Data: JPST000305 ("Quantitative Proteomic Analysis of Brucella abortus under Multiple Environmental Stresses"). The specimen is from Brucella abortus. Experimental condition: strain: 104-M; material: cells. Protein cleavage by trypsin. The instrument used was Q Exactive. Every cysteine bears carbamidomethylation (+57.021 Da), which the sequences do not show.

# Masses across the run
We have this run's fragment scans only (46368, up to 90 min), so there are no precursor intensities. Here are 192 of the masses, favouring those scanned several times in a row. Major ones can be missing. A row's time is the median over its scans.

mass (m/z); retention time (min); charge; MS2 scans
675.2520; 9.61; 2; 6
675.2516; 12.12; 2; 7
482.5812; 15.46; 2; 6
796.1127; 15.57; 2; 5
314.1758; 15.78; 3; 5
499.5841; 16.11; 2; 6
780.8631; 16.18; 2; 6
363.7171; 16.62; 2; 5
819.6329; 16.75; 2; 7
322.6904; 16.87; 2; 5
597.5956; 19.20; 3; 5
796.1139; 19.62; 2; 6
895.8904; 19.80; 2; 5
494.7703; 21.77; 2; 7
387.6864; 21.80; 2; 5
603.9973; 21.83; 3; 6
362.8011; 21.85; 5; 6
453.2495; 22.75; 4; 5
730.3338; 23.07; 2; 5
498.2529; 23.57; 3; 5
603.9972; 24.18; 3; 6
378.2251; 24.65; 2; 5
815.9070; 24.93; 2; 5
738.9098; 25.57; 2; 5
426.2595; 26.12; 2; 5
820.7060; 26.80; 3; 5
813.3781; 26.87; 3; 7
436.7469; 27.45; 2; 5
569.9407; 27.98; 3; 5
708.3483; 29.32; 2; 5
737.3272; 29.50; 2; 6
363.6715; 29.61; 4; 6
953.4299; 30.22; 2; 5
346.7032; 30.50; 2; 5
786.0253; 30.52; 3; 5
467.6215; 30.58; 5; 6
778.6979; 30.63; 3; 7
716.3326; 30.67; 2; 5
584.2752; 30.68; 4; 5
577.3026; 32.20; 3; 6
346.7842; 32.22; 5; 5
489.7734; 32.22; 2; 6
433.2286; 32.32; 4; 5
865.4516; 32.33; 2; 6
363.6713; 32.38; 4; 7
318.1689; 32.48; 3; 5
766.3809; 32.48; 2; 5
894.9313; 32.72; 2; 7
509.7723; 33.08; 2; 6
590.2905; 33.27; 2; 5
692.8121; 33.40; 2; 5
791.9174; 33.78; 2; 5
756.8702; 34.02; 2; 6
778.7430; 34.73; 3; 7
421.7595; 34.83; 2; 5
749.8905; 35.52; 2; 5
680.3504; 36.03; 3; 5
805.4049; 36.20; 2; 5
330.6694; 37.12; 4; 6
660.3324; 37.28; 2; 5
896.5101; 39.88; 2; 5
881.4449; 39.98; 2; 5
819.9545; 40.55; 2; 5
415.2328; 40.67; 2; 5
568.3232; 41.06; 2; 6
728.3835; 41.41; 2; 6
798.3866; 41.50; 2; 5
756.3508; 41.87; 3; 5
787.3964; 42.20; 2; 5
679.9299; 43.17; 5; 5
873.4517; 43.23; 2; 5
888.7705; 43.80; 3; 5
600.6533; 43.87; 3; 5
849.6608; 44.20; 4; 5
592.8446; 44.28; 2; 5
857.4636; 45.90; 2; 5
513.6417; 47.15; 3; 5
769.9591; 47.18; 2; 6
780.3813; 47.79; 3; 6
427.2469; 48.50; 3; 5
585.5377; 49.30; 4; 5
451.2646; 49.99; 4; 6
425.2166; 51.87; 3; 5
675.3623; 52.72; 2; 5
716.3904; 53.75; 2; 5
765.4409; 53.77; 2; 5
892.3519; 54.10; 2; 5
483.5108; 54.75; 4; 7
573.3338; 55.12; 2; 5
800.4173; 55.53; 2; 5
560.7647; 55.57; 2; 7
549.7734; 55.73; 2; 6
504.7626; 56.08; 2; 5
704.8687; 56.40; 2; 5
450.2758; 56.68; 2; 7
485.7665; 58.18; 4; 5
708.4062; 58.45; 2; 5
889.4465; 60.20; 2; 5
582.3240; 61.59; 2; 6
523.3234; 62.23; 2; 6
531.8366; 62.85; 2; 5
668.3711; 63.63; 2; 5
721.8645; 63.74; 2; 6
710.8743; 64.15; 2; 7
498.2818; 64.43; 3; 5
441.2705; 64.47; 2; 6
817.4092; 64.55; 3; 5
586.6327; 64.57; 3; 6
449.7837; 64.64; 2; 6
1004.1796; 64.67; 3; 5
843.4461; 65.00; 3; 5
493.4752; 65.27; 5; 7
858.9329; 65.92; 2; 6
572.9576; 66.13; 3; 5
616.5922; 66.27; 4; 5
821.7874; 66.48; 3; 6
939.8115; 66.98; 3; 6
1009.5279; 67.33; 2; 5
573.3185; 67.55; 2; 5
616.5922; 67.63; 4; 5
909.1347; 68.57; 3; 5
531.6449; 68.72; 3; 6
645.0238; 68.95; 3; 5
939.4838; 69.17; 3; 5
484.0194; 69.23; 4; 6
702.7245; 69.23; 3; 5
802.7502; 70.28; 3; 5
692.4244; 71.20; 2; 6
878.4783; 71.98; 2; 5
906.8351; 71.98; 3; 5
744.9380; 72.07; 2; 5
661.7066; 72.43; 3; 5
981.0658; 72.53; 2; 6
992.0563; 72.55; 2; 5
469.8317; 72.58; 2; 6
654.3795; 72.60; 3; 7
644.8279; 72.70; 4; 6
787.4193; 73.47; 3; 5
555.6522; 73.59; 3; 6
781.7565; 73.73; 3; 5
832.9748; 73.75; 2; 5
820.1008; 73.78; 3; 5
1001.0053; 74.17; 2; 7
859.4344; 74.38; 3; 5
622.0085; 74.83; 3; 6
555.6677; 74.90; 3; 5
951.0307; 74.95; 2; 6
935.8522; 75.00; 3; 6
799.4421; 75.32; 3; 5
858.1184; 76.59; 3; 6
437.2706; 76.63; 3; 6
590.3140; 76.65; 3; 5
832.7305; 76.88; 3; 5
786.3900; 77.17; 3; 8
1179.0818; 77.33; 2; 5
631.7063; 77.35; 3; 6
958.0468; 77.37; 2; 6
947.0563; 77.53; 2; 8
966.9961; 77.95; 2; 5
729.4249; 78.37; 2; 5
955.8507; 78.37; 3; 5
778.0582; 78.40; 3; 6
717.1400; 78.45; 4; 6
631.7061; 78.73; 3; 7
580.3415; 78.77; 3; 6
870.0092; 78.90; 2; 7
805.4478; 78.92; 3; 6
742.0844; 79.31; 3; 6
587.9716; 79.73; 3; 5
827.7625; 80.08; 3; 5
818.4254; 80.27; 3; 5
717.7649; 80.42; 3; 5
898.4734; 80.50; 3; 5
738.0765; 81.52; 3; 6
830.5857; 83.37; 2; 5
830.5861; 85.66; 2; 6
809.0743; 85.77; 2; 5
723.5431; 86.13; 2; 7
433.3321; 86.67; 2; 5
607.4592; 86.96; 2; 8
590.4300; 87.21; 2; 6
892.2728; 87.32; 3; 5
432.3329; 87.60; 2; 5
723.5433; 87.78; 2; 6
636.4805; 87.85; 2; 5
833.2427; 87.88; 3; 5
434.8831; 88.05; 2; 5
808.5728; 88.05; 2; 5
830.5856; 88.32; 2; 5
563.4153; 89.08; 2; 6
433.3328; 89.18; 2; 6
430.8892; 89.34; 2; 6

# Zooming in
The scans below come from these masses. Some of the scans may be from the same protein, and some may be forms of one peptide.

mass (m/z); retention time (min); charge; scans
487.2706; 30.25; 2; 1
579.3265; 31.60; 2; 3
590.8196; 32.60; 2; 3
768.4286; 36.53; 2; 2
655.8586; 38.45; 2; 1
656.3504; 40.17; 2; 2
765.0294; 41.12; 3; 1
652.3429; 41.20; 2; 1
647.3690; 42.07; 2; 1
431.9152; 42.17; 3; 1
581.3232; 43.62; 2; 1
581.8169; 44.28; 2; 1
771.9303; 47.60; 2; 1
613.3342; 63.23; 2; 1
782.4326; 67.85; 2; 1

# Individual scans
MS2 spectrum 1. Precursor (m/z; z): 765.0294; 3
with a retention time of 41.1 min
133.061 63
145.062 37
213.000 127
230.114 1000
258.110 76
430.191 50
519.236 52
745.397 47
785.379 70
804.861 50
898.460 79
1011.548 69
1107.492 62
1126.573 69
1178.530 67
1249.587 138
Best candidate: AGEVQSPSHDVAASGVDAISGQPN
Assignment confidence: 90%
From: Lipopolysaccharide export system ATP-binding protein LptB (BruAb1_0153, Q57FL9)
Interpreted peaks: 230.114 y2; 1249.587 b13; 258.110 b3; 1178.530 b12; 133.061 y1; 1107.492 b11; 145.062 internal-SG

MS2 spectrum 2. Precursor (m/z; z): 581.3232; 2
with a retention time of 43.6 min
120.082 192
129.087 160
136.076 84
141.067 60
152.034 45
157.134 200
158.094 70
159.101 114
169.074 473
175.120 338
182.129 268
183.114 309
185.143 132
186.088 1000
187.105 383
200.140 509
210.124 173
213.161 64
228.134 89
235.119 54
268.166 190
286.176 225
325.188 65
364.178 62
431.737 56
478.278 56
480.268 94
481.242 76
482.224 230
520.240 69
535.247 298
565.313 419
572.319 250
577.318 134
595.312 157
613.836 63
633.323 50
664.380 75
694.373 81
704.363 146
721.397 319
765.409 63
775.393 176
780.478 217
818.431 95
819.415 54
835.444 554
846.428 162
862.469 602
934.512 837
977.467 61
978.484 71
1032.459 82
Best candidate: QVVNGVSFGVR
Assignment confidence: 99%
From: Lipopolysaccharide export system ATP-binding protein LptB (BruAb1_0153, Q57FL9)
Interpreted peaks: 934.512 y9; 835.444 y8; 200.140 a2; 565.313 y5; 175.120 y1; 721.397 y7; 572.319 precursor-H2O++; 120.082 imm F; 210.124 b2-H2O; 228.134 b2; 481.242 b5-NH3; 664.380 y6; 158.094 y1-NH3; 478.278 y4
Probable co-eluting peptide: ALMAAALSEER (2+), giving 520.240 y4; 633.323 y5; 704.363 y6; 775.393 y7; 846.428 y8

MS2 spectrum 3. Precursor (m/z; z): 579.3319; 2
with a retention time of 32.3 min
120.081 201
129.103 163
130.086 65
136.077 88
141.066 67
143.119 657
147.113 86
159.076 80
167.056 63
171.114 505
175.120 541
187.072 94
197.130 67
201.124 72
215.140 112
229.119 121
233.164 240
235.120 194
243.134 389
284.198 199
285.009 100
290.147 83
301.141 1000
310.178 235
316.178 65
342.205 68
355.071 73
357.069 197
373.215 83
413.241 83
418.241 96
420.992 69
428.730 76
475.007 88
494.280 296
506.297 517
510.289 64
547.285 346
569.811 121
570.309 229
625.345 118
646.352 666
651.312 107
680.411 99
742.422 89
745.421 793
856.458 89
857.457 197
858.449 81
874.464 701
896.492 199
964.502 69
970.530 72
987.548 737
Best candidate: AVLEVVEKDR
Assignment confidence: 99%
From: Lipopolysaccharide export system ATP-binding protein LptB (BruAb1_0153, Q57FL9)
Interpreted peaks: 745.421 y6; 987.548 y8; 874.464 y7; 646.352 y5; 143.119 a2; 175.120 y1; 171.114 b2; 243.134 internal-LE; 547.285 y4; 494.280 y8++; 284.198 b3; 229.119 internal-EV; 215.140 internal-LE-CO; 418.241 y3; 856.458 y7-H2O; 373.215 y6++; 290.147 y2; 413.241 b4; 428.730 y7-H2O++; 201.124 internal-EV-CO; 970.530 y8-NH3; 342.205 internal-VLE

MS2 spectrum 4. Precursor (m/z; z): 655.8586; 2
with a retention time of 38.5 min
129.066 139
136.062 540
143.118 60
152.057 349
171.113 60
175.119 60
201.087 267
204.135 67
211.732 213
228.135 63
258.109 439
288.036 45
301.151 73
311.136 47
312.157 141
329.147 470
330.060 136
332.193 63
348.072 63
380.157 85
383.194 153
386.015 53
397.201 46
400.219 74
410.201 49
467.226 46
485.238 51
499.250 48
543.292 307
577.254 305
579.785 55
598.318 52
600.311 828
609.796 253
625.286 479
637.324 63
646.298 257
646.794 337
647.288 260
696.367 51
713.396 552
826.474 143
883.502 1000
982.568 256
Best candidate: AGEAVGILGPNGAGK
Assignment confidence: 99%
From: Lipopolysaccharide export system ATP-binding protein LptB (BruAb1_0153, Q57FL9)
Interpreted peaks: 883.502 y10; 600.311 y7; 713.396 y8; 329.147 b4; 258.109 b3; 543.292 y6; 201.087 internal-EA; 982.568 y11; 826.474 y9; 129.066 b2; 301.151 a4; 204.135 y2; 228.135 internal-AVG; 332.193 y4; 143.118 internal-AV-CO; 171.113 internal-AV; 598.318 b7; 485.238 b6; 696.367 y8-NH3; 410.201 b5-H2O; 311.136 b4-H2O; 467.226 b6-H2O

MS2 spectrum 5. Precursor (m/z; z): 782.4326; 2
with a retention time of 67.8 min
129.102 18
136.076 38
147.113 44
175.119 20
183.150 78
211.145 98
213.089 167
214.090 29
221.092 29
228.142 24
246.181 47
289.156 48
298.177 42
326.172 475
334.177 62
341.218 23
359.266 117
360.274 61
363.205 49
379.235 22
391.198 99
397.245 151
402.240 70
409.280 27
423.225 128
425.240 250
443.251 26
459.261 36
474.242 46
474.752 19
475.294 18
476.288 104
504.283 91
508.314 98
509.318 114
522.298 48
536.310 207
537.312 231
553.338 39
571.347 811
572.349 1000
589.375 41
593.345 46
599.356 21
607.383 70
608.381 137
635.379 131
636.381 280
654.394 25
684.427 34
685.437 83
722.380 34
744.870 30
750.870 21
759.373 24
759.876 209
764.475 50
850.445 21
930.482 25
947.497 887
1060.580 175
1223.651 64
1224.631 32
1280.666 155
Best candidate: LGIGYLPQEASIFR
Assignment confidence: 99%
From: Lipopolysaccharide export system ATP-binding protein LptB (BruAb1_0153, Q57FL9)
Interpreted peaks: 947.497 y8; 1060.580 y9; 1280.666 y11; 476.288 a5; 391.198 internal-GIGY; 504.283 b5; 1223.651 y10; 334.177 internal-IGY; 522.298 y4; 474.242 y8++; 593.345 y5; 136.076 imm Y; 722.380 y6; 930.482 y8-NH3; 341.218 b4; 850.445 y7; 599.356 b6-H2O; 175.119 y1

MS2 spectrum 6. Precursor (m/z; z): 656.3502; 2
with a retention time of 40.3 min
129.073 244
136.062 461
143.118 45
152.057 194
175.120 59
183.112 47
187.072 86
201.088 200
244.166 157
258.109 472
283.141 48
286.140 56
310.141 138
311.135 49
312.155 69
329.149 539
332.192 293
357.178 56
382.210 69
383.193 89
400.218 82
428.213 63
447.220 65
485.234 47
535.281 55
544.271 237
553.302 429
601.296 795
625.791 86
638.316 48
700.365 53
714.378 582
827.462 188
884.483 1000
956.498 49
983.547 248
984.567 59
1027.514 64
Against scan 4, this peptide measures about 0.98 Da heavier. The peaks in common include that scan's b3, b4, b6 and y4. Moved by the same mass: that scan's y6 to 544.271, y7 to 601.296, y8 to 714.378, y9 to 827.462, y10 to 884.483.
Best candidate: AGEAVGILGPN(+0.98)GAGK
Assignment confidence: 98%
From: Lipopolysaccharide export system ATP-binding protein LptB (BruAb1_0153, Q57FL9)
Interpreted peaks: 884.483 y10; 601.296 y7; 714.378 y8; 329.149 b4; 258.109 b3; 332.192 y4; 983.547 y11; 544.271 y6; 201.088 internal-EA; 827.462 y9; 383.193 internal-LGPN(+0.98); 187.072 internal-GE; 400.218 a5; 447.220 y5; 428.213 b5; 357.178 internal-GEAV; 311.135 b4-H2O; 485.234 b6

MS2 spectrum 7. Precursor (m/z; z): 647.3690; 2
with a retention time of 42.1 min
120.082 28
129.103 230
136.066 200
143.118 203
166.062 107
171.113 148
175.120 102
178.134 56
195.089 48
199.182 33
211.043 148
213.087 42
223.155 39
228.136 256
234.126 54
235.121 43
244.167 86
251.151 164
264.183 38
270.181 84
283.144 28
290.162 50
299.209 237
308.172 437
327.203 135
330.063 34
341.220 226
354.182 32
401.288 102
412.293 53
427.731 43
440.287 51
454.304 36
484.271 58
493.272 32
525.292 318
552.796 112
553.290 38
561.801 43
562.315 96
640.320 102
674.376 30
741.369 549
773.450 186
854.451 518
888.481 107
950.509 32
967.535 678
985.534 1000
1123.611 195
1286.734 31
Best candidate: GIGVLITDHNVR
Assignment confidence: 99%
From: Lipopolysaccharide export system ATP-binding protein LptB (BruAb1_0153, Q57FL9)
Interpreted peaks: 967.535 y8; 741.369 y6; 854.451 y7; 525.292 y4; 228.136 b3; 299.209 a4; 143.118 a2; 171.113 b2; 327.203 b4; 175.120 y1; 640.320 y5; 562.315 y10++; 270.181 internal-IGV; 484.271 y8++; 412.293 a5; 440.287 b5; 427.731 y7++; 950.509 y8-NH3

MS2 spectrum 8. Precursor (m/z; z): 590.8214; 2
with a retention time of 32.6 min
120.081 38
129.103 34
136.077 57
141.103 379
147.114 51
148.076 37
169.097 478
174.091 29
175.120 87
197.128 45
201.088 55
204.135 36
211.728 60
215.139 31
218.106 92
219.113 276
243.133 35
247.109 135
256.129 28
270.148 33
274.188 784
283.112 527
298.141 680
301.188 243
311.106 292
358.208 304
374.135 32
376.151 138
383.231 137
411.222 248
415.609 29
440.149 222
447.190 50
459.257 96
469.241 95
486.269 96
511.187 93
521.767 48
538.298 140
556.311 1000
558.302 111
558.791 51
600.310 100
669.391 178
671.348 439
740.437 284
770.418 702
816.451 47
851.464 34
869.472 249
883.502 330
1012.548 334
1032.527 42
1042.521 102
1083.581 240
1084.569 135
Best candidate: PAEIVANPDVR
Assignment confidence: 99%
From: Lipopolysaccharide export system ATP-binding protein LptB (BruAb1_0153, Q57FL9)
Interpreted peaks: 274.188 y2; 770.418 y7; 298.141 b3; 169.097 b2; 671.348 y6; 141.103 a2; 1012.548 y9; 883.502 y8; 411.222 b4; 1083.581 y10; 383.231 a4; 600.310 y5; 486.269 y4; 469.241 y4-NH3; 175.120 y1; 201.088 internal-AE; 243.133 internal-EI; 270.148 a3; 215.139 internal-EI-CO

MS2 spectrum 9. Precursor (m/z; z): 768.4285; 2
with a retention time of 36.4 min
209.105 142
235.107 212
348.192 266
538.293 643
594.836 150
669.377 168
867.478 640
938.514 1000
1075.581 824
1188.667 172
Best candidate: AYIIHAGQVLTHGR
Assignment confidence: 90%
From: Lipopolysaccharide export system ATP-binding protein LptB (BruAb1_0153, Q57FL9)
Interpreted peaks: 938.514 y9; 1075.581 y10; 538.293 y10++; 867.478 y8; 348.192 b3; 235.107 b2; 1188.667 y11; 669.377 b6; 594.836 y11++; 209.105 internal-HA

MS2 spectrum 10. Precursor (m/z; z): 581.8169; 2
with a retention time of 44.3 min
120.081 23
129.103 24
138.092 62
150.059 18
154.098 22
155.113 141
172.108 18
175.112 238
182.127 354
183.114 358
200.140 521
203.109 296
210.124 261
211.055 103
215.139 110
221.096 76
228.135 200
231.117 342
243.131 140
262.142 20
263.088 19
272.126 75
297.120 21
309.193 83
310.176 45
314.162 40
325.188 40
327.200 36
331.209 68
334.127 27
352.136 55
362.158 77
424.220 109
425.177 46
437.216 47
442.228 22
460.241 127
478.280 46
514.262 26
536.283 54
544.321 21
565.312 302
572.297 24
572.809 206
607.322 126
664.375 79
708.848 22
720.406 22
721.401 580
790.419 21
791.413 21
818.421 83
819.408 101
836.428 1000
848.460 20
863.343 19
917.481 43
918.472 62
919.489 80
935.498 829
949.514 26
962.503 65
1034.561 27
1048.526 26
Relative to scan 2, the neutral mass is about 0.99 Da heavier. Shared peaks include scan 2's b2, y4, y5, y6 and y7. Shifted by that mass: scan 2's y8 to 836.428, y9 to 935.498.
Best candidate: QVVN(+0.98)GVSFGVR
Assignment confidence: 99%
From: Lipopolysaccharide export system ATP-binding protein LptB (BruAb1_0153, Q57FL9)
Interpreted peaks: 836.428 y8; 935.498 y9; 721.401 y7; 200.140 a2; 565.312 y5; 210.124 b2-H2O; 572.809 precursor-H2O++; 228.135 b2; 424.220 b4-H2O; 819.408 y8-NH3; 818.421 y8-H2O; 309.193 b3-H2O; 664.375 y6; 272.126 internal-VN(+0.98)G; 331.209 y3; 918.472 y9-NH3; 478.280 y4; 310.176 b3-NH3; 917.481 y9-H2O; 327.200 b3; 1034.561 y10; 120.081 imm F; 442.228 b4

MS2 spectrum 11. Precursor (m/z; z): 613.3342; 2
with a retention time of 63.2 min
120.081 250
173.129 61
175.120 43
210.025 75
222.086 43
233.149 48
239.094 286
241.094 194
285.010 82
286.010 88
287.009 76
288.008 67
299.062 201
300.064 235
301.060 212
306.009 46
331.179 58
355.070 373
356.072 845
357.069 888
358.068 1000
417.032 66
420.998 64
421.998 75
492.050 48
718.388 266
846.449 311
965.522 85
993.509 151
Best candidate: RLYLGDQFTL
Assignment confidence: 75%
From: Lipopolysaccharide export system ATP-binding protein LptB (BruAb1_0153, Q57FL9), if the peptide is right
Interpreted peaks: 846.449 b7; 718.388 b6; 120.081 imm F; 993.509 b8; 965.522 a8; 233.149 y2

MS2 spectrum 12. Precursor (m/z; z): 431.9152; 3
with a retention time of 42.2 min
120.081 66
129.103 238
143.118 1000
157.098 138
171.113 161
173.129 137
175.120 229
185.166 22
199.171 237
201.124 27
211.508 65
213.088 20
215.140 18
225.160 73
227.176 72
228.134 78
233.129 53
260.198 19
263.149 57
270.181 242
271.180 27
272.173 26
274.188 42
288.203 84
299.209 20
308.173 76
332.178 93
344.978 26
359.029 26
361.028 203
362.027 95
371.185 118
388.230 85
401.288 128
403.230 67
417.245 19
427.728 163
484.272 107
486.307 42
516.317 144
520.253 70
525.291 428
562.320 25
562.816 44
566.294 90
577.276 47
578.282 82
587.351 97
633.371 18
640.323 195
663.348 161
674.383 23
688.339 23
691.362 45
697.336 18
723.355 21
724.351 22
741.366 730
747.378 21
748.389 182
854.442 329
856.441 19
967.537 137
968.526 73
The same neutral mass as scan 7, at another charge and at about the same time. Shared peaks include that scan's y4, y5, y6, y7, y7++, y8, y8++ and y10++.
Best candidate: GIGVLITDHNVR
Assignment confidence: 99%
From: Lipopolysaccharide export system ATP-binding protein LptB (BruAb1_0153, Q57FL9)
Interpreted peaks: 143.118 a2; 741.366 y6; 525.291 y4; 854.442 y7; 270.181 internal-IGV; 129.103 internal-GV-CO; 175.120 y1; 640.323 y5; 427.728 y7++; 171.113 b2; 157.098 internal-GV; 967.537 y8; 371.185 y6++; 484.272 y8++; 388.230 y3; 228.134 b3; 227.176 internal-LI; 263.149 y4++; 274.188 y2; 562.320 y10++; 723.355 y6-H2O; 215.140 internal-IT

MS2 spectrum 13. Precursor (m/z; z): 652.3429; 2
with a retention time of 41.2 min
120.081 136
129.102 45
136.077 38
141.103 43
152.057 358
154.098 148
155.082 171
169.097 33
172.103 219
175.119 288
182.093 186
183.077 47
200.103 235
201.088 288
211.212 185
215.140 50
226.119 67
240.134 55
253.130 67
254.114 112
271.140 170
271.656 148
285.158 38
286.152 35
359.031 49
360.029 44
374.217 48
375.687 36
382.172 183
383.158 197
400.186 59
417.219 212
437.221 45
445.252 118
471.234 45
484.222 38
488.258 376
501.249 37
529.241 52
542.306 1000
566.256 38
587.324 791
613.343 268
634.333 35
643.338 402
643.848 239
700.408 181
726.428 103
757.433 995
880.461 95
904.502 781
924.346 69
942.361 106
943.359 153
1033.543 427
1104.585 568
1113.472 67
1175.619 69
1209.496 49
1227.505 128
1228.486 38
Best candidate: QAAEFGIVAGGQR
Assignment confidence: 99%
From: Hypothetical branched-chain amino acid ABC transporter, periplasmic amino acid-binding protein (BruAb2_0280, Q579H0)
Interpreted peaks: 757.433 y8; 587.324 y6; 904.502 y9; 1104.585 y11; 1033.543 y10; 643.338 precursor-H2O++; 488.258 y5; 175.119 y1; 201.088 internal-AE; 200.103 b2; 417.219 y4; 383.158 b4-NH3; 182.093 b2-H2O; 382.172 b4-H2O; 700.408 y7; 271.140 b3; 120.081 imm F; 254.114 b3-NH3; 1175.619 y12; 253.130 b3-H2O; 400.186 b4; 529.241 b5-H2O; 183.077 b2-NH3; 471.234 y5-NH3; 285.158 internal-VAGG; 286.152 y2-NH3

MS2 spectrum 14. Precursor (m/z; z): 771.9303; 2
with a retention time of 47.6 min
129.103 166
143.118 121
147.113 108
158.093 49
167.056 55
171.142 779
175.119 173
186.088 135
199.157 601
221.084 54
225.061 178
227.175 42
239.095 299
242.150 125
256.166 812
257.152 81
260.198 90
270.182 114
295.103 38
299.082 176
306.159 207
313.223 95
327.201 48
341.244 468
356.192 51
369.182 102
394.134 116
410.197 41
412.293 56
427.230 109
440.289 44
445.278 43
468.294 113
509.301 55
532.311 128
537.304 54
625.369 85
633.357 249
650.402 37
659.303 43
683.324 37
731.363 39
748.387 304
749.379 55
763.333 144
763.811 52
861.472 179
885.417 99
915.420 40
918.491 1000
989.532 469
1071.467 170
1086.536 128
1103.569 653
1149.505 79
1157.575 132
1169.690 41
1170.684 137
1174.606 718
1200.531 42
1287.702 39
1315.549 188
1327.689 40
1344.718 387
Best candidate: VVGLANAGLDTSNAIK
Assignment confidence: 99%
From: Hypothetical branched-chain amino acid ABC transporter, periplasmic amino acid-binding protein (BruAb2_0280, Q579H0)
Interpreted peaks: 918.491 y9; 256.166 b3; 1174.606 y12; 1103.569 y11; 989.532 y10; 1344.718 y14; 748.387 y7; 633.357 y6; 861.472 y8; 129.103 y1-H2O; 186.088 internal-AN; 1157.575 y12-NH3; 1086.536 y11-NH3; 532.311 y5; 242.150 internal-GLA; 270.182 internal-VGL; 147.113 y1; 313.223 y3-H2O; 260.198 y2; 625.369 b7; 412.293 a5; 537.304 b6-NH3; 356.192 internal-GLAN; 158.093 internal-AN-CO; 440.289 b5; 445.278 y4; 1327.689 y14-NH3; 731.363 y7-NH3; 1287.702 y13

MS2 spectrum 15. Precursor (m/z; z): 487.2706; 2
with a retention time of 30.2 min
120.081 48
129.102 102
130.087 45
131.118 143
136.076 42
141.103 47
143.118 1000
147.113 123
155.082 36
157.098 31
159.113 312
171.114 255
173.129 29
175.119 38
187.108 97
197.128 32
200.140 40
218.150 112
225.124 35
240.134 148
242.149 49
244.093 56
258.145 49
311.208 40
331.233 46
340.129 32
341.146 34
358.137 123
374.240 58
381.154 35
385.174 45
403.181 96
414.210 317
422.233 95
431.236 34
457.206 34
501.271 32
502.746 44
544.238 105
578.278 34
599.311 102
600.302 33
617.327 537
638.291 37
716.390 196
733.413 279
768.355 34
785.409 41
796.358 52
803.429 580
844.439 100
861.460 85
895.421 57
Best candidate: GLSVENNIK
Assignment confidence: 99%
From: Lipopolysaccharide export system ATP-binding protein LptB (BruAb1_0153, Q57FL9)
Interpreted peaks: 143.118 a2; 803.429 y7; 617.327 y5; 159.113 internal-SV-CO; 171.114 b2; 716.390 y6; 240.134 b3-H2O; 147.113 y1; 358.137 internal-ENN; 129.102 y1-H2O; 599.311 y5-H2O; 187.108 internal-SV; 374.240 y3; 244.093 internal-EN; 258.145 b3; 130.087 y1-NH3; 785.409 y7-H2O; 457.206 internal-VENN; 600.302 b6; 340.129 internal-ENN-H2O

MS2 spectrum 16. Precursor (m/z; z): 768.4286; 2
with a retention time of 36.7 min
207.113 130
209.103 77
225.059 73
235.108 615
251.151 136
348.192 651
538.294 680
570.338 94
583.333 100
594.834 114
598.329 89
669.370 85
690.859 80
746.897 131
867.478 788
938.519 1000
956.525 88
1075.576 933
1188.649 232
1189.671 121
Same precursor as scan 9 and at about the same time. Recurring here: scan 9's b3, b6, y8, y9, y10, y10++, y11 and y11++.
Best candidate: AYIIHAGQVLTHGR
Assignment confidence: 90%
From: Lipopolysaccharide export system ATP-binding protein LptB (BruAb1_0153, Q57FL9)
Interpreted peaks: 938.519 y9; 1075.576 y10; 867.478 y8; 538.294 y10++; 348.192 b3; 235.108 b2; 1188.649 y11; 251.151 internal-IH; 207.113 a2; 594.834 y11++; 583.333 y5; 570.338 a5; 598.329 b5; 669.370 b6; 209.103 internal-HA

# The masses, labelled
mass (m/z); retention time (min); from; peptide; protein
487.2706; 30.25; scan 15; GLSVENNIK; Lipopolysaccharide export system ATP-binding protein LptB (Q57FL9)
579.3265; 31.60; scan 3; AVLEVVEKDR; Lipopolysaccharide export system ATP-binding protein LptB (Q57FL9)
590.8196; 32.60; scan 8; PAEIVANPDVR; Lipopolysaccharide export system ATP-binding protein LptB (Q57FL9)
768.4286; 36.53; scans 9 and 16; AYIIHAGQVLTHGR; Lipopolysaccharide export system ATP-binding protein LptB (Q57FL9)
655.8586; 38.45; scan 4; AGEAVGILGPNGAGK; Lipopolysaccharide export system ATP-binding protein LptB (Q57FL9)
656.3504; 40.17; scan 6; AGEAVGILGPN(+0.98)GAGK; Lipopolysaccharide export system ATP-binding protein LptB (Q57FL9)
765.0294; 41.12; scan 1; AGEVQSPSHDVAASGVDAISGQPN; Lipopolysaccharide export system ATP-binding protein LptB (Q57FL9)
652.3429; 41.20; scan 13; QAAEFGIVAGGQR; Hypothetical branched-chain amino acid ABC transporter, periplasmic amino acid-binding protein (Q579H0)
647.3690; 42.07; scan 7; GIGVLITDHNVR; Lipopolysaccharide export system ATP-binding protein LptB (Q57FL9)
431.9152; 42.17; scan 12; GIGVLITDHNVR; Lipopolysaccharide export system ATP-binding protein LptB (Q57FL9)
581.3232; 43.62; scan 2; QVVNGVSFGVR; Lipopolysaccharide export system ATP-binding protein LptB (Q57FL9)
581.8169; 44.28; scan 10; QVVN(+0.98)GVSFGVR; Lipopolysaccharide export system ATP-binding protein LptB (Q57FL9)
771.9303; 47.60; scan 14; VVGLANAGLDTSNAIK; Hypothetical branched-chain amino acid ABC transporter, periplasmic amino acid-binding protein (Q579H0)
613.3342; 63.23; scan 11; RLYLGDQFTL (uncertain); Lipopolysaccharide export system ATP-binding protein LptB (Q57FL9), if the peptide is right
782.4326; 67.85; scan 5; LGIGYLPQEASIFR; Lipopolysaccharide export system ATP-binding protein LptB (Q57FL9)

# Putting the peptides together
- Scans 1, 2, 3, 4, 5, 6, 7, 8, 9, 10, 12, 15 and 16: 9 peptides of Lipopolysaccharide export system ATP-binding protein LptB (BruAb1_0153, Q57FL9). These scans cover residues 9-32, 54-79, 115-147, 223-234 and 243-267 of its 277 residues. Scan 11 may belong here too.
- Scans 13 and 14: 2 peptides of Hypothetical branched-chain amino acid ABC transporter, periplasmic amino acid-binding protein (BruAb2_0280, Q579H0). These scans cover residues 221-249 of its 401 residues.